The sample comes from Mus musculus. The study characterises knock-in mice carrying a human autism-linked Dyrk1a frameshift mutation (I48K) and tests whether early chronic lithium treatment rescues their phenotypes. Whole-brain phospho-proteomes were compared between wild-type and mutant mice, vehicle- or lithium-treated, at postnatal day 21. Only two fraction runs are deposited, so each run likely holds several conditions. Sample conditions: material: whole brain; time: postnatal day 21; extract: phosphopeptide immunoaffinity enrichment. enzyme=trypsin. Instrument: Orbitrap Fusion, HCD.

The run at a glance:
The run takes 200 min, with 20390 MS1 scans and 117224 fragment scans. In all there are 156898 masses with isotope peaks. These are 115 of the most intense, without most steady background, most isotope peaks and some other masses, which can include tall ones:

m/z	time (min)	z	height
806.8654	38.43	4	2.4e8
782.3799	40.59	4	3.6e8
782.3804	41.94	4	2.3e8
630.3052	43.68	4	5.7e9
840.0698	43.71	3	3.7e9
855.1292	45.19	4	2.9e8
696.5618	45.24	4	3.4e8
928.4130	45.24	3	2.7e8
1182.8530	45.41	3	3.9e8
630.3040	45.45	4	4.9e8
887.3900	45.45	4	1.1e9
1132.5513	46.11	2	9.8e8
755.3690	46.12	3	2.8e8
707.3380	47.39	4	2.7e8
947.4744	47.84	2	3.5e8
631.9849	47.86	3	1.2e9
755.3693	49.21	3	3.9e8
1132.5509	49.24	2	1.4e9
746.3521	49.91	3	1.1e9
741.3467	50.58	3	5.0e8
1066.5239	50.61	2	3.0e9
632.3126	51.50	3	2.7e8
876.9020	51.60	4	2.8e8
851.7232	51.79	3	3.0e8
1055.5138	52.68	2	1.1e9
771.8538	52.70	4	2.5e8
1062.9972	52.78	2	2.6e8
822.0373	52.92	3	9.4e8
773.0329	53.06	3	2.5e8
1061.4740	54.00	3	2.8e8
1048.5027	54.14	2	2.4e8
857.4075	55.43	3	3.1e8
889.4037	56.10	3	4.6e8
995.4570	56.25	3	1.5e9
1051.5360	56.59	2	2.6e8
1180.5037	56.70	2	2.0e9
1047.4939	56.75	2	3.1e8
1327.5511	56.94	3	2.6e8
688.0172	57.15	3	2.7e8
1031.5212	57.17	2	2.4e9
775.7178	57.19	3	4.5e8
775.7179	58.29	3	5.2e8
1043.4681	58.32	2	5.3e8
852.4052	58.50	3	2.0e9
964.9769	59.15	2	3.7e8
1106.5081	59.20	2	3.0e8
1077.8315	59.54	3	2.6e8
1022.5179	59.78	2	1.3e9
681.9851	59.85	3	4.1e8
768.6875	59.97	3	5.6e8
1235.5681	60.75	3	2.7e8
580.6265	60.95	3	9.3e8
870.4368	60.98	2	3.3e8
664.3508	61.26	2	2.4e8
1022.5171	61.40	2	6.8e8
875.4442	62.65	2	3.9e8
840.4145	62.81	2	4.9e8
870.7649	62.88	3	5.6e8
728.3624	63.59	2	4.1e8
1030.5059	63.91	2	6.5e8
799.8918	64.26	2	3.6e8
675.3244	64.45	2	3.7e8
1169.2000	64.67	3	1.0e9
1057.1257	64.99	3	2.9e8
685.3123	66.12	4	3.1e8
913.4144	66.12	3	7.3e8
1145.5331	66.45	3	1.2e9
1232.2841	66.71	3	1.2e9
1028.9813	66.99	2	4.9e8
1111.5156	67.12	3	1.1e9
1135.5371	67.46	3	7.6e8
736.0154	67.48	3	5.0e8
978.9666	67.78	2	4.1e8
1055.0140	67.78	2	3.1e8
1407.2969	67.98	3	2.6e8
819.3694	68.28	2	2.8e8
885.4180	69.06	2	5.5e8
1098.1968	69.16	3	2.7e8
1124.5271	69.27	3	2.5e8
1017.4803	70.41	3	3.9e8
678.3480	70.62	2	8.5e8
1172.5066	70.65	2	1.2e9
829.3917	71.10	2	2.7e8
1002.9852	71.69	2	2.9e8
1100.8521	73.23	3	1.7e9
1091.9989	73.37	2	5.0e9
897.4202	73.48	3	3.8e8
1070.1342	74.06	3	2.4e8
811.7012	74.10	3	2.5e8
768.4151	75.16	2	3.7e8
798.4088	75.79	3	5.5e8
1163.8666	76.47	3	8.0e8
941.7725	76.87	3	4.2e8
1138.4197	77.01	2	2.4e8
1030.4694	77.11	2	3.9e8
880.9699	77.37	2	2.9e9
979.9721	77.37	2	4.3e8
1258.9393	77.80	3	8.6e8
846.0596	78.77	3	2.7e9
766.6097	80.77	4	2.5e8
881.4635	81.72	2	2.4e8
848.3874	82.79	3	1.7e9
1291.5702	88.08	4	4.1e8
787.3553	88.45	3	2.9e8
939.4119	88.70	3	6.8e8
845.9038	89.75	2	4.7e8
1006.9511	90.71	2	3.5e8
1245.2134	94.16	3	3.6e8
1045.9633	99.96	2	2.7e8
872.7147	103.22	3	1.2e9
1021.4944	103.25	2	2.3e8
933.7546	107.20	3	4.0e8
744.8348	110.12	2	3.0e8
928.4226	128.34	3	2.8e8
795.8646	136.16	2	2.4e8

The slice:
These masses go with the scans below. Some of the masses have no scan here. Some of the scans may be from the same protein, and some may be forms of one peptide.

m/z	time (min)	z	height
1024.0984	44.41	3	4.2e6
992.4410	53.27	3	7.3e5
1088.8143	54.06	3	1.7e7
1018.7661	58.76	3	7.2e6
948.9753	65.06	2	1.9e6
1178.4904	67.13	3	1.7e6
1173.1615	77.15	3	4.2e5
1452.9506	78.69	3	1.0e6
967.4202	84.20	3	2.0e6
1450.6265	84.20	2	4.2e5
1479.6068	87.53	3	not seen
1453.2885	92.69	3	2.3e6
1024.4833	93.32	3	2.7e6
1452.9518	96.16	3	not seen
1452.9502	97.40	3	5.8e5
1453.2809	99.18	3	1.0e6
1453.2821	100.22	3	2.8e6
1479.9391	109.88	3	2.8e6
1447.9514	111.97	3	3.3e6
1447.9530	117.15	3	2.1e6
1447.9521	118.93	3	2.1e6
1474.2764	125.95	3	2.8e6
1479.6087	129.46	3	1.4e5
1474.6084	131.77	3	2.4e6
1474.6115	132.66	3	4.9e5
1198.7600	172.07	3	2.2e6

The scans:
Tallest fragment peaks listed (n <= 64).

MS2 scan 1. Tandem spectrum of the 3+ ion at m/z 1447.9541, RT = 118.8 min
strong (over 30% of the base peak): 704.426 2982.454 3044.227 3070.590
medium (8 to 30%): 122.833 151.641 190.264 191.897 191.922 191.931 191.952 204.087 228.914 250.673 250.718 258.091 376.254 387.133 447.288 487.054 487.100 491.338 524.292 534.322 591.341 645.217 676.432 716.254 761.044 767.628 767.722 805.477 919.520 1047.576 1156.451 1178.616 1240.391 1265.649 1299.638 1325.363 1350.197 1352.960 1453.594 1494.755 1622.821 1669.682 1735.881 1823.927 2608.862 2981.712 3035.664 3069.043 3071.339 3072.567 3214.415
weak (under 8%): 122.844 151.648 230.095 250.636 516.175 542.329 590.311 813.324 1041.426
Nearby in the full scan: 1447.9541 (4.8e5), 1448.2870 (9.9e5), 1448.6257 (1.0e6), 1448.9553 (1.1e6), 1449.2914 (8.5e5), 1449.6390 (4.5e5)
Fragment ions: 376.254 (b1) | 387.133 (internal-PC(cam)E) | 447.288 (b2) | 516.175 (internal-PC(cam)EE) | 534.322 (b3) | 591.341 (b4) | 645.217 (internal-PC(cam)EEE) | 676.432 (a5) | 704.426 (b5) | 716.254 (internal-PC(cam)EEEA) | 805.477 (b6) | 919.520 (b7) | 1041.426 (y9) | 1047.576 (b8) | 1156.451 (y10) | 1178.616 (b9) | 1265.649 (b10) | 1453.594 (y13) | 1622.821 (b13) | 1735.881 (b14)
Match: (tmtpro)-AASGITNQMSIDELS(ph)PC(cam)EEEAPSSPAEDEHNQN(deam)GNLD (65%); (tmtpro)-AASGITNQMSIDELS(ph)PC(cam)EEEAPSSPAEDEHN(deam)QNGNLD (10%); (tmtpro)-AASGITNQMSIDELS(ph)PC(cam)EEEAPSSPAEDEHNQNGN(deam)LD (5%)

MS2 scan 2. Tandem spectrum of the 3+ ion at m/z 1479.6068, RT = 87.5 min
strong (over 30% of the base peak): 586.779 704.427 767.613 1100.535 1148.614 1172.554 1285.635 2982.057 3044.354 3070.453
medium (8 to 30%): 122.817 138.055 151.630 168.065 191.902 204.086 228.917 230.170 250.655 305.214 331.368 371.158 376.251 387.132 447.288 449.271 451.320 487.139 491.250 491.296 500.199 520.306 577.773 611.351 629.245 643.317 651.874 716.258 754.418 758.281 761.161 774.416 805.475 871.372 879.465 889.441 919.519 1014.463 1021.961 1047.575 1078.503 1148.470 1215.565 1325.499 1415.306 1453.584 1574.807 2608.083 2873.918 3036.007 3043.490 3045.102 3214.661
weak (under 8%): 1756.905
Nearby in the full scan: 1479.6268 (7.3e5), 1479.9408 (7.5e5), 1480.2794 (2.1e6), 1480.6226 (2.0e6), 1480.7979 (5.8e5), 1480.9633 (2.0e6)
Fragment ions: 305.214 (whole tag) | 376.251 (b1) | 447.288 (b2) | 704.427 (b5) | 805.475 (b6) | 919.519 (b7) | 1047.575 (b8) | 1574.807 (b13-CH4SO)
Match: (tmtpro)-AASGITNQM(ox)SIDELS(ph)PC(cam)EEEAPSS(ph)PAEDEHNQNGNLD (25%); (tmtpro)-AASGITNQM(ox)S(ph)IDELSPC(cam)EEEAPSS(ph)PAEDEHNQNGNLD (10%); (tmtpro)-AASGITNQM(ox)SIDELS(ph)PC(cam)EEEAPS(ph)SPAEDEHNQNGNLD (10%); (tmtpro)-AASGITNQM(ox)SIDELSPC(cam)EEEAPS(ph)S(ph)PAEDEHNQNGNLD (5%)

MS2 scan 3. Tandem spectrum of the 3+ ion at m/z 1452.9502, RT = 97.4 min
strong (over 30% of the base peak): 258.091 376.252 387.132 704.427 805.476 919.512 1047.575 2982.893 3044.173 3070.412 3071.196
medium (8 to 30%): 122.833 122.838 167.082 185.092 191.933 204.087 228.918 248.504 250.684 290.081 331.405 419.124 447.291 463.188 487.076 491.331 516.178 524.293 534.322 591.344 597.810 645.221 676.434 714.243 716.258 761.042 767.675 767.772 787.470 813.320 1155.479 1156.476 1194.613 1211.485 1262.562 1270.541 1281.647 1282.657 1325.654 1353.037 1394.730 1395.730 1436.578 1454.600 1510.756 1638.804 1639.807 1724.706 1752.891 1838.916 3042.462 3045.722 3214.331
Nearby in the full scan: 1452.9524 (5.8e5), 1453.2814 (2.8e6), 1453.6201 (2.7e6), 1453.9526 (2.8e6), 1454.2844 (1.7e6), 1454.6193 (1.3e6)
Fragment ions: 376.252 (b1) | 387.132 (internal-PC(cam)E) | 419.124 (internal-C(cam)EE) | 447.291 (b2) | 463.188 (internal-M(ox)SID) | 516.178 (internal-PC(cam)EE) | 534.322 (b3) | 591.344 (b4) | 645.221 (internal-PC(cam)EEE) | 676.434 (a5) | 704.427 (b5) | 716.258 (internal-PC(cam)EEEA) | 787.470 (b6-H2O) | 805.476 (b6) | 919.512 (b7) | 1047.575 (b8) | 1155.479 (y10) | 1194.613 (b9) | 1281.647 (b10) | 1282.657 (b10 iso1) | 1394.730 (b11) | 1395.730 (b11 iso1) | 1638.804 (b13) | 1639.807 (b13 iso1) | 1838.916 (b15)
Match: (tmtpro)-AASGITNQM(ox)SIDELSPC(cam)EEEAPSS(ph)PAEDEHNQNGNLD (60%); (tmtpro)-AASGITNQM(ox)SIDELSPC(cam)EEEAPS(ph)SPAEDEHNQNGNLD (25%)

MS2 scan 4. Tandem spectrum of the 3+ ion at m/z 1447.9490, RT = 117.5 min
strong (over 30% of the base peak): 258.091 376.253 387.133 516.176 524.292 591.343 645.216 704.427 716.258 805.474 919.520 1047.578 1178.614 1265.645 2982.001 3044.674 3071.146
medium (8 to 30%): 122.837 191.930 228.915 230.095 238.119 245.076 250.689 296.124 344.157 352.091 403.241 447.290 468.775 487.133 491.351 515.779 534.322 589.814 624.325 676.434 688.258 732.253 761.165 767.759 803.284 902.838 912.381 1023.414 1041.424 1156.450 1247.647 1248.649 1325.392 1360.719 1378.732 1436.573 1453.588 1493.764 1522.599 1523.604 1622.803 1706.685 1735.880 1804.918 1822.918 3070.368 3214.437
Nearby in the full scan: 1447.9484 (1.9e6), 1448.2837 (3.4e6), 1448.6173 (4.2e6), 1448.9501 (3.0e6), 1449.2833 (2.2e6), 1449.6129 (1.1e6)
Fragment ions: 230.095 (internal-PC(cam)-CO) | 245.076 (internal-DE) | 258.091 (internal-PC(cam)) | 344.157 (internal-TNQ) | 352.091 (internal-PS(ph)S) | 376.253 (b1) | 387.133 (internal-PC(cam)E) | 447.290 (b2) | 516.176 (internal-PC(cam)EE) | 534.322 (b3) | 591.343 (b4) | 645.216 (internal-PC(cam)EEE) | 676.434 (a5) | 704.427 (b5) | 716.258 (internal-PC(cam)EEEA) | 805.474 (b6) | 902.838 (y16++) | 912.381 (y8) | 919.520 (b7) | 1023.414 (y9-H2O) | 1041.424 (y9) | 1047.578 (b8) | 1156.450 (y10) | 1178.614 (b9) | 1247.647 (b10-H2O) | 1248.649 (b10-H2O iso1) | 1265.645 (b10) | 1360.719 (b11-H2O) | 1378.732 (b11) | 1453.588 (y13) | 1493.764 (b12) | 1522.599 (y14-H2O) | 1523.604 (y14-H2O iso1) | 1622.803 (b13) | 1706.685 (y16-H3PO4) | 1735.880 (b14) | 1804.918 (b15-H2O) | 1822.918 (b15)
Match: (tmtpro)-AASGITNQMSIDELSPC(cam)EEEAPS(ph)SPAEDEHNQN(deam)GNLD (65%); (tmtpro)-AASGITNQMSIDELSPC(cam)EEEAPS(ph)SPAEDEHN(deam)QNGNLD (10%); (tmtpro)-AASGITNQMSIDELSPC(cam)EEEAPS(ph)SPAEDEHNQNGN(deam)LD (10%)

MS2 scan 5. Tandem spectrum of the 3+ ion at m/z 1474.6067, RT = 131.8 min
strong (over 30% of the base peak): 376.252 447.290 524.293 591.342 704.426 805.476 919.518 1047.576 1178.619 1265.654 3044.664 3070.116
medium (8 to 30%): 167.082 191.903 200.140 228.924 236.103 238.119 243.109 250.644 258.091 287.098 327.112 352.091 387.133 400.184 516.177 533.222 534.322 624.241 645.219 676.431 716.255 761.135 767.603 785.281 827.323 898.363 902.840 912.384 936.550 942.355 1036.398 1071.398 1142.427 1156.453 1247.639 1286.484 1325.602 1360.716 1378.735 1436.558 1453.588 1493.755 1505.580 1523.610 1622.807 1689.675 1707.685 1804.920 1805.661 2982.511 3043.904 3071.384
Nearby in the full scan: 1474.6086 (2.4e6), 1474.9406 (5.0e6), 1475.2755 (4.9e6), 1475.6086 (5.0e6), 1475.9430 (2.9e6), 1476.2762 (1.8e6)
Fragment ions: 243.109 (internal-NQ) | 258.091 (internal-PC(cam)) | 287.098 (internal-N(deam)GN) | 352.091 (internal-PS(ph)S) | 376.252 (b1) | 387.133 (internal-PC(cam)E) | 400.184 (y4-H2O) | 447.290 (b2) | 516.177 (internal-PC(cam)EE) | 533.222 (y5) | 534.322 (b3) | 591.342 (b4) | 645.219 (internal-PC(cam)EEE) | 676.431 (a5) | 704.426 (b5) | 716.255 (internal-PC(cam)EEEA) | 805.476 (b6) | 902.840 (y16++) | 912.384 (y8) | 919.518 (b7) | 1047.576 (b8) | 1156.453 (y10) | 1178.619 (b9) | 1247.639 (b10-H2O) | 1265.654 (b10) | 1360.716 (b11-H2O) | 1378.735 (b11) | 1436.558 (y13-NH3) | 1453.588 (y13) | 1493.755 (b12) | 1622.807 (b13) | 1804.920 (b15-H3PO4)
Match: (tmtpro)-AASGITNQMSIDELS(ph)PC(cam)EEEAPS(ph)SPAEDEHNQN(deam)GNLD (85%)

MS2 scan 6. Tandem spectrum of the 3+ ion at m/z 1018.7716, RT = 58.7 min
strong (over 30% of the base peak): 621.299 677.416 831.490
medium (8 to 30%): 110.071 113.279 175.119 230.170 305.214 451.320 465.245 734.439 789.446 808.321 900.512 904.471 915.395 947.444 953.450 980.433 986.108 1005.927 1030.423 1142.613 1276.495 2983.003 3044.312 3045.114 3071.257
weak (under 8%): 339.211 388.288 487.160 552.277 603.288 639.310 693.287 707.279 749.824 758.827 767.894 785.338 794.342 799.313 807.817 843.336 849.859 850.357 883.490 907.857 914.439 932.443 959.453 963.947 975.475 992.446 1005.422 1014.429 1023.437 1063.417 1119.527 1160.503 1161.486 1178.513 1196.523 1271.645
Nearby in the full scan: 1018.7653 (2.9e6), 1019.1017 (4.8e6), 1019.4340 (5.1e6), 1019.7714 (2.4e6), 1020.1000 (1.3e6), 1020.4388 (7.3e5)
Fragment ions: 110.071 (Imm-H) | 305.214 (whole tag) | 339.211 (y3++) | 451.320 (y1) | 465.245 (b1) | 552.277 (b2) | 621.299 (b3-H3PO4) | 677.416 (y3) | 707.279 (b9++) | 734.439 (y4) | 758.827 (b11-H3PO4++) | 794.342 (b12-H3PO4++) | 807.817 (b11++) | 808.321 (b11++ iso1) | 831.490 (y5) | 843.336 (b12++) | 900.512 (y6-H3PO4) | 907.857 (b13++) | 915.395 (b5) | 932.443 (b6-H3PO4) | 963.947 (y16-H3PO4++) | 986.108 (precursor-H3PO4+++) | 1030.423 (b6) | 1063.417 (b17-H3PO4++) | 1119.527 (y19-H3PO4++) | 1142.613 (y9-H3PO4) | 1178.513 (b8-H3PO4) | 1276.495 (b8)
Match: (tmtpro)-C(cam)SS(ph)PVDMDHSNAEGGQS(ph)PGPEK(tmtpro) (99%)

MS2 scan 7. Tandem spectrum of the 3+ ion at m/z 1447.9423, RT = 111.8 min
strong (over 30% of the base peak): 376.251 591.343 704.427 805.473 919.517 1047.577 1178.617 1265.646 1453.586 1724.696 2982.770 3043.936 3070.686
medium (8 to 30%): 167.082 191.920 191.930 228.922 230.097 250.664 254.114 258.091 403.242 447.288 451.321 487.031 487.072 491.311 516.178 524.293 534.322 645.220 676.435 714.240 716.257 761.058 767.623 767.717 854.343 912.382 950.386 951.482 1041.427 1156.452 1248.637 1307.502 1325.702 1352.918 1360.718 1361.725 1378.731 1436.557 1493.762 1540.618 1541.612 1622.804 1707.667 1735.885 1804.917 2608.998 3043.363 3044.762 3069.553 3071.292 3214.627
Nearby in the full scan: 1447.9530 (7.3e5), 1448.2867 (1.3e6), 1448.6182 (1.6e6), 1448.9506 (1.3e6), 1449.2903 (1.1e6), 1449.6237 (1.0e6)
Compared with scan 5, this peptide measures about 79.99 Da lighter. Recurring here: that scan's b9, b10, b11, b12, b13, y8, y10 and y13.
Fragment ions: 230.097 (internal-PC(cam)-CO) | 258.091 (internal-PC(cam)) | 376.251 (b1) | 447.288 (b2) | 516.178 (internal-PC(cam)EE) | 534.322 (b3) | 591.343 (b4) | 645.220 (internal-PC(cam)EEE) | 676.435 (a5) | 704.427 (b5) | 716.257 (internal-PC(cam)EEEA) | 805.473 (b6) | 854.343 (y16-NH3++) | 912.382 (y8) | 919.517 (b7) | 1041.427 (y9) | 1047.577 (b8) | 1156.452 (y10) | 1178.617 (b9) | 1265.646 (b10) | 1360.718 (b11-H2O) | 1361.725 (b11-H2O iso1) | 1378.731 (b11) | 1436.557 (y13-NH3) | 1453.586 (y13) | 1493.762 (b12) | 1540.618 (y14) | 1541.612 (y14 iso1) | 1622.804 (b13) | 1707.667 (y16-NH3) | 1724.696 (y16) | 1735.885 (b14) | 1804.917 (b15-H3PO4)
Match: (tmtpro)-AASGITNQMSIDELS(ph)PC(cam)EEEAPSSPAEDEHNQN(deam)GNLD (65%); (tmtpro)-AASGITNQMSIDELS(ph)PC(cam)EEEAPSSPAEDEHN(deam)QNGNLD (15%); (tmtpro)-AASGITNQMSIDELS(ph)PC(cam)EEEAPSSPAEDEHNQNGN(deam)LD (10%)

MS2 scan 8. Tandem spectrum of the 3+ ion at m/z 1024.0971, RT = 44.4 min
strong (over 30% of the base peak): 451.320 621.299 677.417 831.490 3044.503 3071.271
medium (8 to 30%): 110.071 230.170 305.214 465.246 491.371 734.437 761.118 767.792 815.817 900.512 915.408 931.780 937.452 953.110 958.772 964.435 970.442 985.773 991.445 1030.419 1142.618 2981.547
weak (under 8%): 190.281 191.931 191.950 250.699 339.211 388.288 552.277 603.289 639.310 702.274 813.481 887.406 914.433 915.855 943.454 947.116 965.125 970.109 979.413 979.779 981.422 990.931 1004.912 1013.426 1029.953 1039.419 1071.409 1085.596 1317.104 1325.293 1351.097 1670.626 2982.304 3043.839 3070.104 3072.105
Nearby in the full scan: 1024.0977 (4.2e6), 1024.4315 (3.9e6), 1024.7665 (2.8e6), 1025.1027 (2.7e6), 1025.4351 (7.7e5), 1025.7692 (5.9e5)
Relative to scan 6, the neutral mass is about 15.98 Da heavier. The peaks in common include scan 6's b1, b2, b6, y1, y3, y3++, y4 and y5. Moved by the same mass, divided by the ion's charge: scan 6's b11++ to 815.817, b13++ to 915.855.
Fragment ions: 110.071 (Imm-H) | 305.214 (whole tag) | 339.211 (y3++) | 451.320 (y1) | 465.246 (b1) | 552.277 (b2) | 621.299 (b3-H3PO4) | 677.417 (y3) | 734.437 (y4) | 813.481 (y5-H2O) | 815.817 (b11++) | 831.490 (y5) | 900.512 (y6-H3PO4) | 915.855 (b13++) | 991.445 (precursor-H3PO4+++) | 1030.419 (b6) | 1071.409 (b17-H3PO4++) | 1085.596 (y8-H3PO4) | 1142.618 (y9-H3PO4)
Match: (tmtpro)-C(cam)SS(ph)PVDM(ox)DHSNAEGGQS(ph)PGPEK(tmtpro) (98%)

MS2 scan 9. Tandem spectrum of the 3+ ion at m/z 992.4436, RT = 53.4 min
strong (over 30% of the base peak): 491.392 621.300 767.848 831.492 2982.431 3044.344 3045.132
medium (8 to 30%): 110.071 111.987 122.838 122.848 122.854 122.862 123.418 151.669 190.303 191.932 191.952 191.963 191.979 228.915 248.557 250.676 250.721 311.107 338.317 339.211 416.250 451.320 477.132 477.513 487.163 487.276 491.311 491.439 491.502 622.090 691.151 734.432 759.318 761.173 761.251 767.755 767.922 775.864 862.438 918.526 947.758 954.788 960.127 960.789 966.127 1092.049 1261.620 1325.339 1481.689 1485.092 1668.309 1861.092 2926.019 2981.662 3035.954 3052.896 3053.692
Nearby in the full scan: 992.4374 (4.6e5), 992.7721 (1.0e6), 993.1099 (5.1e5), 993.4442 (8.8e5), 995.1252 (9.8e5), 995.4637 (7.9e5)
Fragment ions: 110.071 (Imm-H) | 339.211 (y3++) | 416.250 (y5++) | 451.320 (y1) | 621.300 (b3-H3PO4) | 734.432 (y4) | 831.492 (y5) | 918.526 (y6)
Match: (tmtpro)-C(cam)SS(ph)PVDMDHSNAEGGQSPGPEK(tmtpro) as its M+1 isotope (55%); (tmtpro)-C(cam)S(ph)SPVDMDHSNAEGGQSPGPEK(tmtpro) as its M+1 isotope (10%)

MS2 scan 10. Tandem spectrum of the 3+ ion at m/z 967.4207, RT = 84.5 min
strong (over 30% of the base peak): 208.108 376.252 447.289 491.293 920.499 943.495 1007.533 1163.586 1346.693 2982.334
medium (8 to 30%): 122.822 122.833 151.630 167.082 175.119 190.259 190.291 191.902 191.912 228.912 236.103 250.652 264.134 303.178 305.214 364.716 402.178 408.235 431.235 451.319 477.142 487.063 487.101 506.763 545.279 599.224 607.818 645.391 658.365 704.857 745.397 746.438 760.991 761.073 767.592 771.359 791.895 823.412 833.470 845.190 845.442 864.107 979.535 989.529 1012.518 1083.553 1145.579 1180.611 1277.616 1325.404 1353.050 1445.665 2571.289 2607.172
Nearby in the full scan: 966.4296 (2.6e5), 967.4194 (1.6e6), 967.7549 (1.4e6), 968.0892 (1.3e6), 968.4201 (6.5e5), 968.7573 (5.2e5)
Fragment ions: 175.119 (y1) | 303.178 (y3) | 305.214 (whole tag) | 376.252 (b1) | 431.235 (y4) | 447.289 (b2) | 506.763 (y10-H3PO4++) | 545.279 (y5) | 645.391 (b4) | 658.365 (y6) | 745.397 (y7) | 746.438 (b5) | 771.359 (y15-H3PO4++) | 833.470 (b6) | 920.499 (b7) | 943.495 (y9) | 979.535 (a8) | 989.529 (b8-H2O) | 1007.533 (b8) | 1012.518 (y10-H3PO4) | 1083.553 (y11-H3PO4) | 1163.586 (b10-H3PO4) | 1180.611 (y12-H3PO4)
Match: (tmtpro)-AAPTTSSSSS(ph)PPS(ph)PAS(ph)PTSLNQGAR (95%); (tmtpro)-AAPTTSSSS(ph)SPPS(ph)PAS(ph)PTSLNQGAR (5%)

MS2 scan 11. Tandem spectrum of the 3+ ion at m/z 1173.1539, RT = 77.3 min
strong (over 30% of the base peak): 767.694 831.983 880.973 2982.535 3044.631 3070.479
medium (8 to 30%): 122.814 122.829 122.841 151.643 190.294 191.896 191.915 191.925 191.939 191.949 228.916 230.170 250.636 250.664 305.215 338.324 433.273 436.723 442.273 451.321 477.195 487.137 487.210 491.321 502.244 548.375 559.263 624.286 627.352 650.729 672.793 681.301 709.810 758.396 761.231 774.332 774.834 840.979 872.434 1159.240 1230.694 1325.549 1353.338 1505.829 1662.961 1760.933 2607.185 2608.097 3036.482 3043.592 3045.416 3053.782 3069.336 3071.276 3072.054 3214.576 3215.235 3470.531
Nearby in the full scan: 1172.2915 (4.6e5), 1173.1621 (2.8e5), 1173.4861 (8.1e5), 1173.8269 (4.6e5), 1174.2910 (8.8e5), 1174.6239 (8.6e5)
Fragment ions: 305.215 (whole tag) | 436.723 (b5++) | 442.273 (b1) | 502.244 (b6++) | 559.263 (b7++) | 624.286 (y11++) | 627.352 (b3) | 672.793 (b9-NH3++) | 681.301 (b9++) | 709.810 (b10++) | 758.396 (b4) | 774.332 (b11++) | 774.834 (b11++ iso1) | 872.434 (b5)
Match: (tmtpro)-HANMNMNEDGESTPSS(ph)PSEEHTATDNIAF (30%); (tmtpro)-HANMNMNEDGEST(ph)PSSPSEEHTATDNIAF (20%); (tmtpro)-HANMNMNEDGESTPSSPS(ph)EEHTATDNIAF (10%); (tmtpro)-HANMNMNEDGES(ph)TPSSPSEEHTATDNIAF (10%)

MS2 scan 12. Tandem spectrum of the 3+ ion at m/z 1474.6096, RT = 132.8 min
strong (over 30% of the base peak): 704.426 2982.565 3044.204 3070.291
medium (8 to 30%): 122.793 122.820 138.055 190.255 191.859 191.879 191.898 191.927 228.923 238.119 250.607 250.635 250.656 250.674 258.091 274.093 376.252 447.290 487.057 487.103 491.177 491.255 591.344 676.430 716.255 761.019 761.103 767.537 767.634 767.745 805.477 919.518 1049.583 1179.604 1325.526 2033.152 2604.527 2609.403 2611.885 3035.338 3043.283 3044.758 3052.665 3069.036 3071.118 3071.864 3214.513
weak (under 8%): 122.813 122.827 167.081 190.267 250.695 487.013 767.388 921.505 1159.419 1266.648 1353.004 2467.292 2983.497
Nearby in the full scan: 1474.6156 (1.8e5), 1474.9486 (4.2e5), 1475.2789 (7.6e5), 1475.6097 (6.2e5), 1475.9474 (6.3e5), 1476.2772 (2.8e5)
Fragment ions: 376.252 (b1) | 447.290 (b2) | 591.344 (b4) | 676.430 (a5) | 704.426 (b5) | 805.477 (b6) | 919.518 (b7)
Match: (tmtpro)-AASGITNQMSIDELS(ph)PC(cam)EEEAPSS(ph)PAEDEHNQNGNLD as its M+1 isotope (20%); (tmtpro)-AASGITNQMS(ph)IDELSPC(cam)EEEAPSS(ph)PAEDEHNQNGNLD as its M+1 isotope (10%); (tmtpro)-AASGITNQMSIDELS(ph)PC(cam)EEEAPS(ph)SPAEDEHNQNGNLD as its M+1 isotope (5%); (tmtpro)-AASGITNQMSIDELSPC(cam)EEEAPS(ph)S(ph)PAEDEHNQNGNLD as its M+1 isotope (5%)

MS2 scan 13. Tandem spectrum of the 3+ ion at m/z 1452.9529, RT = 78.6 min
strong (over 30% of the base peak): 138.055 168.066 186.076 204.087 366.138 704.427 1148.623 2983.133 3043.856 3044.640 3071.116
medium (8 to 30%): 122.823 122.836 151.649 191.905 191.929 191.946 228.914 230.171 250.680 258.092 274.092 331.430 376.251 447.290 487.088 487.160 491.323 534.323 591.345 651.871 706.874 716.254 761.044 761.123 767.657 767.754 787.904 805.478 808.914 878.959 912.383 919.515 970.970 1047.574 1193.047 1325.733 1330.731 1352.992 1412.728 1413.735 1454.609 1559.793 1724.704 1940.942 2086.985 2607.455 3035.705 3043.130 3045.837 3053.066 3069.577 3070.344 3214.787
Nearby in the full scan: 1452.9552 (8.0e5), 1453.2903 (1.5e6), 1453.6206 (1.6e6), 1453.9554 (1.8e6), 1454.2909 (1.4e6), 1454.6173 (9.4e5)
Fragment ions: 376.251 (b1) | 447.290 (b2) | 534.323 (b3) | 591.345 (b4) | 704.427 (b5) | 805.478 (b6) | 919.515 (b7) | 1047.574 (b8) | 1330.731 (b11-CH4SO)
Match: (tmtpro)-AASGITNQM(ox)SIDELSPC(cam)EEEAPSS(ph)PAEDEHNQNGNLD (35%); (tmtpro)-AASGITNQM(ox)SIDELSPC(cam)EEEAPS(ph)SPAEDEHNQNGNLD (15%); (tmtpro)-AASGITNQM(ox)SIDELS(ph)PC(cam)EEEAPSSPAEDEHNQNGNLD (10%)

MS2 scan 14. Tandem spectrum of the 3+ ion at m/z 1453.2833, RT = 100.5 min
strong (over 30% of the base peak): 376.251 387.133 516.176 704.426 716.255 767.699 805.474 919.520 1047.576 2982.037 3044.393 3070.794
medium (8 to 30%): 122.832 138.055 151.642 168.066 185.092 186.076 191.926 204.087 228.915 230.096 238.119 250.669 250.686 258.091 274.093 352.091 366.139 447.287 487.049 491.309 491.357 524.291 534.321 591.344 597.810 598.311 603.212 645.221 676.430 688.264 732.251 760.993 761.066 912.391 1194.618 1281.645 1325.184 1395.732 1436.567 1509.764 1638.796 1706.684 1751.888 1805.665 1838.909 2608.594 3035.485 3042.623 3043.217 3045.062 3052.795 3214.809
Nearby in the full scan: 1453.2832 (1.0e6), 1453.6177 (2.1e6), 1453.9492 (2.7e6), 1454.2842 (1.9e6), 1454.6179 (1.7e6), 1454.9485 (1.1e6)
Against scan 5, the neutral mass is about 63.97 Da lighter. Recurring here: scan 5's b2, b3, b4, b5, b6, b7, b8 and y8.
Fragment ions: 352.091 (internal-PS(ph)S) | 376.251 (b1) | 387.133 (internal-PC(cam)E) | 447.287 (b2) | 516.176 (internal-PC(cam)EE) | 534.321 (b3) | 591.344 (b4) | 645.221 (internal-PC(cam)EEE) | 676.430 (a5) | 704.426 (b5) | 716.255 (internal-PC(cam)EEEA) | 805.474 (b6) | 912.391 (y8) | 919.520 (b7) | 1047.576 (b8) | 1194.618 (b9) | 1281.645 (b10) | 1436.567 (y13-NH3) | 1509.764 (b12) | 1638.796 (b13) | 1706.684 (y16-H3PO4) | 1751.888 (b14) | 1838.909 (b15)
Match: (tmtpro)-AASGITNQM(ox)SIDELSPC(cam)EEEAPS(ph)SPAEDEHNQN(deam)GNLD (65%); (tmtpro)-AASGITNQM(ox)SIDELSPC(cam)EEEAPS(ph)SPAEDEHN(deam)QNGNLD (15%); (tmtpro)-AASGITNQM(ox)SIDELSPC(cam)EEEAPS(ph)SPAEDEHNQNGN(deam)LD (10%)

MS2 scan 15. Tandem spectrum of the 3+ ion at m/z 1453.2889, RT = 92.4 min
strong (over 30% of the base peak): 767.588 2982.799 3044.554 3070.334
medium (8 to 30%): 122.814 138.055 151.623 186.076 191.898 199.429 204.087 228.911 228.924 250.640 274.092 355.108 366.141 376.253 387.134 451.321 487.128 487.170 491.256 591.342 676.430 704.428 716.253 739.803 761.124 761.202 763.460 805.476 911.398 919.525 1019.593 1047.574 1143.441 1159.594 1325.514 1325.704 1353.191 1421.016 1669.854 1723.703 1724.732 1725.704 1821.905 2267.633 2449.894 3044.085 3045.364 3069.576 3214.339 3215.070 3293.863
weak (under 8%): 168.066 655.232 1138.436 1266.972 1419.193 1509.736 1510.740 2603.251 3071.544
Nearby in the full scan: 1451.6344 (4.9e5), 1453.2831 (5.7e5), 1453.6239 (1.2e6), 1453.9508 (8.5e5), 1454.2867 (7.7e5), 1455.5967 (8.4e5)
Fragment ions: 376.253 (b1) | 591.342 (b4) | 676.430 (a5) | 704.428 (b5) | 805.476 (b6) | 911.398 (y8) | 919.525 (b7) | 1047.574 (b8) | 1138.436 (y10-NH3) | 1723.703 (y16)
Match: (tmtpro)-AASGITNQM(ox)SIDELS(ph)PC(cam)EEEAPSSPAEDEHNQNGNLD as its M+1 isotope (65%); (tmtpro)-AASGITNQM(ox)SIDELSPC(cam)EEEAPSS(ph)PAEDEHNQNGNLD as its M+1 isotope (15%); (tmtpro)-AASGITNQM(ox)SIDELSPC(cam)EEEAPS(ph)SPAEDEHNQNGNLD as its M+1 isotope (5%)

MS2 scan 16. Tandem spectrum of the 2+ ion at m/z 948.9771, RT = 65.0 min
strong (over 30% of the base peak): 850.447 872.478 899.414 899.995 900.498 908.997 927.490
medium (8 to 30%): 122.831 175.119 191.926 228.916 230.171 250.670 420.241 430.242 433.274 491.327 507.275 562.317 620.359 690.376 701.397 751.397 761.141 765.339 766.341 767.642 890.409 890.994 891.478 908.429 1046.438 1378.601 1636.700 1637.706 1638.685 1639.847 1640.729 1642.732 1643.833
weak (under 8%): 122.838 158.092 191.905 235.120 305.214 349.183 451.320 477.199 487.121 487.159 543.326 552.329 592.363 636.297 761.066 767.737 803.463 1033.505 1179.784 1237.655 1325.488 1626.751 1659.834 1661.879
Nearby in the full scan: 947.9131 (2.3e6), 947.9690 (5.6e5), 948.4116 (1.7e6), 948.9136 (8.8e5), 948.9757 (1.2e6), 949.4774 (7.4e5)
Fragment ions: 158.092 (y1-NH3) | 175.119 (y1) | 305.214 (whole tag) | 430.242 (y4) | 433.274 (b1) | 543.326 (y5) | 562.317 (b2) | 690.376 (b3) | 701.397 (y7) | 803.463 (b4) | 872.478 (b5-H3PO4) | 899.995 (precursor-H3PO4++) | 900.498 (precursor-H3PO4++ iso1) | 927.490 (y9) | 1237.655 (y12-H3PO4)
Match: (tmtpro)-QEQLS(ph)PEGTLPASR (99%)

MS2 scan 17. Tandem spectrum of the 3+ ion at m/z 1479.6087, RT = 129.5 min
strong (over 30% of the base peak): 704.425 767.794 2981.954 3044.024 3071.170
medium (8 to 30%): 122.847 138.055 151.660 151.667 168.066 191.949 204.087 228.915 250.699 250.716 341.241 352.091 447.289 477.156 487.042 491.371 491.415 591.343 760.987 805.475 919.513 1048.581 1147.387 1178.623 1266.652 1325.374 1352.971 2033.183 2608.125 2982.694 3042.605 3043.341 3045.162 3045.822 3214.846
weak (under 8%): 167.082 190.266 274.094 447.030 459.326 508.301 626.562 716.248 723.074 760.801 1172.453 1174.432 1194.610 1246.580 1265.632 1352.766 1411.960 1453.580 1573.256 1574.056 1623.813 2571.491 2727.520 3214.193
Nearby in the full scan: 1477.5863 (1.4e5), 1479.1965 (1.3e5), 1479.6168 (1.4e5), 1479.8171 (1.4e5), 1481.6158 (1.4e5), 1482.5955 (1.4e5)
Fragment ions: 447.289 (b2) | 591.343 (b4) | 704.425 (b5) | 805.475 (b6) | 919.513 (b7) | 1194.610 (b9)
Match: (tmtpro)-AASGITNQM(ox)SIDELS(ph)PC(cam)EEEAPSS(ph)PAEDEHNQNGNLD (25%); (tmtpro)-AASGITNQM(ox)SIDELSPC(cam)EEEAPS(ph)S(ph)PAEDEHNQNGNLD (10%); (tmtpro)-AASGITNQM(ox)SIDELS(ph)PC(cam)EEEAPS(ph)SPAEDEHNQNGNLD (10%); (tmtpro)-AASGITNQM(ox)S(ph)IDELSPC(cam)EEEAPSS(ph)PAEDEHNQNGNLD (5%)

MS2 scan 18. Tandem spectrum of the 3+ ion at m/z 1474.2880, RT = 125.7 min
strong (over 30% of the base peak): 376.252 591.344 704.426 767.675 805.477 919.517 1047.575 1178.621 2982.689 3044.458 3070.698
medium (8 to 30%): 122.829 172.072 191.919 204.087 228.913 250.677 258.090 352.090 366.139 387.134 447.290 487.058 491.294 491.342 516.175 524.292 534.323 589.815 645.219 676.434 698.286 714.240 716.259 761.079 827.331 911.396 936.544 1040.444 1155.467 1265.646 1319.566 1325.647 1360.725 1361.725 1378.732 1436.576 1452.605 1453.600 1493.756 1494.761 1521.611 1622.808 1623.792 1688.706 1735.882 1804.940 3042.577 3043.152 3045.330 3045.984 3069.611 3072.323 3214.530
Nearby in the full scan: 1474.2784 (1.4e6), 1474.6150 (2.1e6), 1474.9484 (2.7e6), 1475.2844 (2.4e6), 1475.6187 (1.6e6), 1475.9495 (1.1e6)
Against scan 5, the neutral mass is about 0.96 Da lighter. The peaks in common include that scan's b6, b7, b8, b9, b10, b11, b12 and b13. Shifted by that mass: that scan's y13 to 1452.605.
Fragment ions: 172.072 (internal-NG) | 258.090 (internal-PC(cam)) | 352.090 (internal-PSS(ph)) | 376.252 (b1) | 387.134 (internal-PC(cam)E) | 447.290 (b2) | 516.175 (internal-PC(cam)EE) | 534.323 (b3) | 591.344 (b4) | 645.219 (internal-PC(cam)EEE) | 676.434 (a5) | 704.426 (b5) | 716.259 (internal-PC(cam)EEEA) | 805.477 (b6) | 911.396 (y8) | 919.517 (b7) | 1040.444 (y9) | 1047.575 (b8) | 1155.467 (y10) | 1178.621 (b9) | 1265.646 (b10) | 1360.725 (b11-H2O) | 1361.725 (b11-NH3) | 1378.732 (b11) | 1452.605 (y13) | 1453.600 (y13 iso1) | 1493.756 (b12) | 1494.761 (b12 iso1) | 1521.611 (y14-H3PO4) | 1622.808 (b13) | 1735.882 (b14)
Match: (tmtpro)-AASGITNQMSIDELS(ph)PC(cam)EEEAPSS(ph)PAEDEHNQNGNLD (55%); (tmtpro)-AASGITNQMSIDELSPC(cam)EEEAPS(ph)S(ph)PAEDEHNQNGNLD (30%)

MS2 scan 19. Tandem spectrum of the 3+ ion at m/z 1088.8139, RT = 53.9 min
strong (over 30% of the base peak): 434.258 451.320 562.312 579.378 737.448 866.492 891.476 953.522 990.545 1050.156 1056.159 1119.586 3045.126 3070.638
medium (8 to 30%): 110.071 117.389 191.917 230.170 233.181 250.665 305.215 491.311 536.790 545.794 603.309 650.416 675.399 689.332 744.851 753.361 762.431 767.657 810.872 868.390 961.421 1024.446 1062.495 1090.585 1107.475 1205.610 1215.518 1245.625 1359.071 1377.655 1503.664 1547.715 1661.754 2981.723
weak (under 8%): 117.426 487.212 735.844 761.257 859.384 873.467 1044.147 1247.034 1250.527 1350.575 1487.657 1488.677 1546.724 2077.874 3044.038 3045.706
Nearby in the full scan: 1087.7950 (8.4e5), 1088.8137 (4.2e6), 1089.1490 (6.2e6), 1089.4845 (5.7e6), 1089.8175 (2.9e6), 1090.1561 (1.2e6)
Fragment ions: 110.071 (Imm-H) | 305.215 (whole tag) | 434.258 (b1) | 451.320 (y1) | 536.790 (y7-H2O++) | 545.794 (y7++) | 562.312 (b2) | 579.378 (y2) | 603.309 (y8++) | 650.416 (y3) | 675.399 (b3) | 689.332 (y10++) | 737.448 (y4) | 744.851 (y11-NH3++) | 753.361 (y11++) | 762.431 (b4) | 810.872 (y12++) | 859.384 (y13-H2O++) | 866.492 (y5) | 868.390 (y13++) | 873.467 (b5-H2O) | 891.476 (b5) | 953.522 (y6) | 961.421 (y15++) | 990.545 (b6) | 1024.446 (y17-H3PO4++) | 1056.159 (precursor-H3PO4+++) | 1090.585 (y7) | 1107.475 (b18-H3PO4++) | 1119.586 (b7) | 1205.610 (y8) | 1215.518 (b20-H3PO4++) | 1245.625 (b9-H3PO4) | 1377.655 (y10) | 1488.677 (y11-NH3) | 1546.724 (b12-H3PO4) | 1547.715 (b12-H3PO4 iso1) | 1661.754 (b13-H3PO4)
Match: (tmtpro)-EQLSEVEGS(ph)GEDDQGDDHSESAQK(tmtpro) (99%)

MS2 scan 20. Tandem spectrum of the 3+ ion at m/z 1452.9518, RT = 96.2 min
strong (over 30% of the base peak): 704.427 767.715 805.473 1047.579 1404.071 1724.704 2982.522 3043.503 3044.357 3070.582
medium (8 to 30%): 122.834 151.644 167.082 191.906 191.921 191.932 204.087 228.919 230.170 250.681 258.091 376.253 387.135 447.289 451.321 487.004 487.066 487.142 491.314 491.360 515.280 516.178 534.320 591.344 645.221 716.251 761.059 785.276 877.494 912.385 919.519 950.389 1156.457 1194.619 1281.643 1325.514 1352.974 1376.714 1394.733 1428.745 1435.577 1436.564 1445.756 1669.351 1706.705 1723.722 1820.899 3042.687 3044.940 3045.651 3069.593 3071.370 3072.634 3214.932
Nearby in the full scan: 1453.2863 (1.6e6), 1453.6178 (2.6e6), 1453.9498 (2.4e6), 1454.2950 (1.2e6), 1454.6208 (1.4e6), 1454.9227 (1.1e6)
Against scan 5, the neutral mass is about 64.96 Da lighter. Shared peaks include that scan's b1, b2, b3, b4, b5, b6, b7 and b8.
Fragment ions: 376.253 (b1) | 387.135 (internal-PC(cam)E) | 447.289 (b2) | 516.178 (internal-PC(cam)EE) | 534.320 (b3) | 591.344 (b4) | 645.221 (internal-PC(cam)EEE) | 704.427 (b5) | 805.473 (b6) | 919.519 (b7) | 1047.579 (b8) | 1194.619 (b9) | 1281.643 (b10) | 1376.714 (b11-H2O) | 1394.733 (b11) | 1435.577 (y13-NH3) | 1445.756 (b12-CH4SO) | 1706.705 (y16-NH3) | 1723.722 (y16) | 1820.899 (b15-H3PO4)
Match: (tmtpro)-AASGITNQM(ox)SIDELS(ph)PC(cam)EEEAPSSPAEDEHNQNGNLD (90%)

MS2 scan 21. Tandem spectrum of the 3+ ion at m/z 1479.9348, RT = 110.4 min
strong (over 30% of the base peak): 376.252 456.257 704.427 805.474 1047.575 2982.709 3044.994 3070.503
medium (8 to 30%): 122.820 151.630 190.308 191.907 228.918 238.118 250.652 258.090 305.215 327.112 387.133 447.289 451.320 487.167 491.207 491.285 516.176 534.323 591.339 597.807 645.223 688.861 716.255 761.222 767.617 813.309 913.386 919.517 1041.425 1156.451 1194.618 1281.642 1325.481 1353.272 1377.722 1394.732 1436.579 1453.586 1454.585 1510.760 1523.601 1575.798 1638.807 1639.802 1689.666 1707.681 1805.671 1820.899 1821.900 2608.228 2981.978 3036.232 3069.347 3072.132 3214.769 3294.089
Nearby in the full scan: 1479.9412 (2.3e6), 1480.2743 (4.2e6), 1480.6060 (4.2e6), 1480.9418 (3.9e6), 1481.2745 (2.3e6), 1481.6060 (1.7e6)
Relative to scan 5, this peptide measures about 15.98 Da heavier. Shared peaks include that scan's b3, b4, b5, b6, b7, b8, y10 and y13. Moved by the same mass: that scan's b9 to 1194.618, b10 to 1281.642, b11 to 1394.732, b13 to 1638.807.
Fragment ions: 305.215 (whole tag) | 376.252 (b1) | 387.133 (internal-PC(cam)E) | 447.289 (b2) | 516.176 (internal-PC(cam)EE) | 534.323 (b3) | 591.339 (b4) | 645.223 (internal-PC(cam)EEE) | 704.427 (b5) | 716.255 (internal-PC(cam)EEEA) | 805.474 (b6) | 919.517 (b7) | 1041.425 (y9) | 1047.575 (b8) | 1156.451 (y10) | 1194.618 (b9) | 1281.642 (b10) | 1394.732 (b11) | 1453.586 (y13) | 1454.585 (y13 iso1) | 1523.601 (y14-NH3) | 1638.807 (b13) | 1639.802 (b13 iso1) | 1820.899 (b15-H3PO4) | 1821.900 (b15-H3PO4 iso1)
Match: (tmtpro)-AASGITNQM(ox)SIDELS(ph)PC(cam)EEEAPS(ph)SPAEDEHNQN(deam)GNLD (65%); (tmtpro)-AASGITNQM(ox)SIDELS(ph)PC(cam)EEEAPS(ph)SPAEDEHN(deam)QNGNLD (10%); (tmtpro)-AASGITNQM(ox)SIDELS(ph)PC(cam)EEEAPS(ph)SPAEDEHNQNGN(deam)LD (10%)

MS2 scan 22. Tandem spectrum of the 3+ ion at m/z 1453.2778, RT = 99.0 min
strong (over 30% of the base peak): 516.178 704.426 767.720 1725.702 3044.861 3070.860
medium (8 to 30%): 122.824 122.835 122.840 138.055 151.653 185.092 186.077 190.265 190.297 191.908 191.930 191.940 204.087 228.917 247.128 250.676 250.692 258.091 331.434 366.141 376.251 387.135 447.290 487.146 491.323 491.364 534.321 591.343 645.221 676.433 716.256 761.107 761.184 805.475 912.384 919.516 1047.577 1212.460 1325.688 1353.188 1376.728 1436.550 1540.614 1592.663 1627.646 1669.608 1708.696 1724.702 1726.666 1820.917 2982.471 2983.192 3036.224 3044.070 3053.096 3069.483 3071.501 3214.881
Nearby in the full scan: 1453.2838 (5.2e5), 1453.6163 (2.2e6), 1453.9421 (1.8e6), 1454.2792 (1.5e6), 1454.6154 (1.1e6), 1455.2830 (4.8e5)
Compared with scan 20, this peptide measures about 0.98 Da heavier. Recurring here: scan 20's b1, b2, b3, b4, b5, b6, b7 and b8. Shifted by that mass: scan 20's y16 to 1724.702.
Fragment ions: 247.128 (y2) | 376.251 (b1) | 387.135 (internal-PC(cam)E) | 447.290 (b2) | 516.178 (internal-PC(cam)EE) | 534.321 (b3) | 591.343 (b4) | 645.221 (internal-PC(cam)EEE) | 676.433 (a5) | 704.426 (b5) | 716.256 (internal-PC(cam)EEEA) | 805.475 (b6) | 912.384 (y8) | 919.516 (b7) | 1047.577 (b8) | 1376.728 (b11-H3PO4) | 1436.550 (y13-NH3) | 1540.614 (y14) | 1627.646 (y15) | 1724.702 (y16) | 1725.702 (y16 iso1) | 1820.917 (b15-H3PO4)
Match: (tmtpro)-AASGITNQM(ox)S(ph)IDELSPC(cam)EEEAPSSPAEDEHNQN(deam)GNLD (60%); (tmtpro)-AASGITNQM(ox)S(ph)IDELSPC(cam)EEEAPSSPAEDEHN(deam)QNGNLD (10%); (tmtpro)-AASGITNQM(ox)S(ph)IDELSPC(cam)EEEAPSSPAEDEHNQNGN(deam)LD (10%)

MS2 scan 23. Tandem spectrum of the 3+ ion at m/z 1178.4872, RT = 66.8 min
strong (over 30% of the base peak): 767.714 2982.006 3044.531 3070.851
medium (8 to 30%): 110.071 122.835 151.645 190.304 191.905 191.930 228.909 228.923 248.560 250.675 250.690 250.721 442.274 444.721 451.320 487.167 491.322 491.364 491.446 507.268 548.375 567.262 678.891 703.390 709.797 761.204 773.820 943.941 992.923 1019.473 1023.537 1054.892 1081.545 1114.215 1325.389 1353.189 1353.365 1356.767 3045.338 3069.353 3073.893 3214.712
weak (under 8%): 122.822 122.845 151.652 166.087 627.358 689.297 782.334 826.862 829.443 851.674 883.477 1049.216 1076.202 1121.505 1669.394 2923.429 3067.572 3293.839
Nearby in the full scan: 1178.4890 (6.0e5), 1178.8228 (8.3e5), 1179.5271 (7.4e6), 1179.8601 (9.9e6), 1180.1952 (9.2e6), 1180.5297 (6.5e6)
Fragment ions: 110.071 (Imm-H) | 166.087 (y1) | 442.274 (b1) | 444.721 (b5++) | 567.262 (b7++) | 627.358 (b3) | 689.297 (b9++) | 773.820 (b11-NH3++) | 782.334 (b11++) | 1019.473 (b6)
Match: (tmtpro)-HANM(ox)NMNEDGESTPSS(ph)PSEEHTATDNIAF (30%); (tmtpro)-HANM(ox)NMNEDGEST(ph)PSSPSEEHTATDNIAF (20%); (tmtpro)-HANM(ox)NMNEDGESTPSSPS(ph)EEHTATDNIAF (10%); (tmtpro)-HANM(ox)NMNEDGESTPS(ph)SPSEEHTATDNIAF (10%)

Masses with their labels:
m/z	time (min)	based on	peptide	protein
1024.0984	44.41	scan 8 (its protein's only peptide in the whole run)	(tmtpro)-C(cam)SS(ph)PVDM(ox)DHSNAEGGQS(ph)PGPEK(tmtpro)	Ppp6r2 (rests on one peptide)
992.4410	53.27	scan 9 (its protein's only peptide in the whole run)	(tmtpro)-C(cam)SS(ph)PVDMDHSNAEGGQSPGPEK(tmtpro) as its M+1 isotope (uncertain)	Ppp6r2, if the peptide is right (rests on one peptide)
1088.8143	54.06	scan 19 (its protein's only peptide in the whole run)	(tmtpro)-EQLSEVEGS(ph)GEDDQGDDHSESAQK(tmtpro)	Usp4 (rests on one peptide)
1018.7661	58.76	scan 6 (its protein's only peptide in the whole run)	(tmtpro)-C(cam)SS(ph)PVDMDHSNAEGGQS(ph)PGPEK(tmtpro)	Ppp6r2 (rests on one peptide)
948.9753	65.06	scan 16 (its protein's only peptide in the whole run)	(tmtpro)-QEQLS(ph)PEGTLPASR	Skt (rests on one peptide)
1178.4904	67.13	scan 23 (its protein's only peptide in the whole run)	(tmtpro)-HANM(ox)NMNEDGESTPSS(ph)PSEEHTATDNIAF (only a guess)	Skt, if the peptide is right (rests on one peptide)
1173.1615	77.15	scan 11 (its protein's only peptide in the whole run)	(tmtpro)-HANMNMNEDGESTPSS(ph)PSEEHTATDNIAF (only a guess)	Skt, if the peptide is right (rests on one peptide)
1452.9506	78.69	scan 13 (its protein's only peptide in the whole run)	(tmtpro)-AASGITNQM(ox)SIDELSPC(cam)EEEAPSS(ph)PAEDEHNQNGNLD (only a guess)	Pde1b, if the peptide is right (rests on one peptide)
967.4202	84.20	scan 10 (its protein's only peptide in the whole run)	(tmtpro)-AAPTTSSSSS(ph)PPS(ph)PAS(ph)PTSLNQGAR (site uncertain)	Skt (rests on one peptide)
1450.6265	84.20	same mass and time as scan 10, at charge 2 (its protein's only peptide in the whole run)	(tmtpro)-AAPTTSSSSS(ph)PPS(ph)PAS(ph)PTSLNQGAR (site uncertain)	Skt (rests on one peptide)
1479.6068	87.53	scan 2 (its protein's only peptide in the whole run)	(tmtpro)-AASGITNQM(ox)SIDELS(ph)PC(cam)EEEAPSS(ph)PAEDEHNQNGNLD (only a guess)	Pde1b, if the peptide is right (rests on one peptide)
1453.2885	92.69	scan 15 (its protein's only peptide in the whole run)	(tmtpro)-AASGITNQM(ox)SIDELS(ph)PC(cam)EEEAPSSPAEDEHNQNGNLD as its M+1 isotope (site uncertain)	Pde1b (rests on one peptide)
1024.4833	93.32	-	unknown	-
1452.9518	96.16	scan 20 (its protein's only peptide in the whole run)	(tmtpro)-AASGITNQM(ox)SIDELS(ph)PC(cam)EEEAPSSPAEDEHNQNGNLD	Pde1b (rests on one peptide)
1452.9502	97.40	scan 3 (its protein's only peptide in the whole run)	(tmtpro)-AASGITNQM(ox)SIDELSPC(cam)EEEAPSS(ph)PAEDEHNQNGNLD (site uncertain)	Pde1b (rests on one peptide)
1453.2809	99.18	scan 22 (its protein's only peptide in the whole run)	(tmtpro)-AASGITNQM(ox)S(ph)IDELSPC(cam)EEEAPSSPAEDEHNQN(deam)GNLD (uncertain)	Pde1b (rests on one peptide)
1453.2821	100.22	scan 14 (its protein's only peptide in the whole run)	(tmtpro)-AASGITNQM(ox)SIDELSPC(cam)EEEAPS(ph)SPAEDEHNQN(deam)GNLD (uncertain)	Pde1b (rests on one peptide)
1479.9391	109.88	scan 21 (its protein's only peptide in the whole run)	(tmtpro)-AASGITNQM(ox)SIDELS(ph)PC(cam)EEEAPS(ph)SPAEDEHNQN(deam)GNLD (uncertain)	Pde1b (rests on one peptide)
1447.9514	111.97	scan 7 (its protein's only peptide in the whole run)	(tmtpro)-AASGITNQMSIDELS(ph)PC(cam)EEEAPSSPAEDEHNQN(deam)GNLD (uncertain)	Pde1b (rests on one peptide)
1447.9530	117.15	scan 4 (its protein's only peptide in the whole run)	(tmtpro)-AASGITNQMSIDELSPC(cam)EEEAPS(ph)SPAEDEHNQN(deam)GNLD (uncertain)	Pde1b (rests on one peptide)
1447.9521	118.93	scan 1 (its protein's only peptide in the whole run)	(tmtpro)-AASGITNQMSIDELS(ph)PC(cam)EEEAPSSPAEDEHNQN(deam)GNLD (uncertain)	Pde1b (rests on one peptide)
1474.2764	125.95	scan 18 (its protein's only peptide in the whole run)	(tmtpro)-AASGITNQMSIDELS(ph)PC(cam)EEEAPSS(ph)PAEDEHNQNGNLD (site uncertain)	Pde1b (rests on one peptide)
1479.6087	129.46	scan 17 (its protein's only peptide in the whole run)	(tmtpro)-AASGITNQM(ox)SIDELS(ph)PC(cam)EEEAPSS(ph)PAEDEHNQNGNLD (only a guess)	Pde1b, if the peptide is right (rests on one peptide)
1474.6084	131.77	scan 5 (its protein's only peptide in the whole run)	(tmtpro)-AASGITNQMSIDELS(ph)PC(cam)EEEAPS(ph)SPAEDEHNQN(deam)GNLD	Pde1b (rests on one peptide)
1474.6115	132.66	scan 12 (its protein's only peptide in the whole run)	(tmtpro)-AASGITNQMSIDELS(ph)PC(cam)EEEAPSS(ph)PAEDEHNQNGNLD as its M+1 isotope (only a guess)	Pde1b, if the peptide is right (rests on one peptide)
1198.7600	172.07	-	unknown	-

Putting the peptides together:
- Scans 10 and 16: 2 peptides of Sickle tail protein (Skt, A2AQ25). These scans cover residues 1643-1656 and 1890-1914 of its 1946 residues. Scans 11 and 23 may belong here too.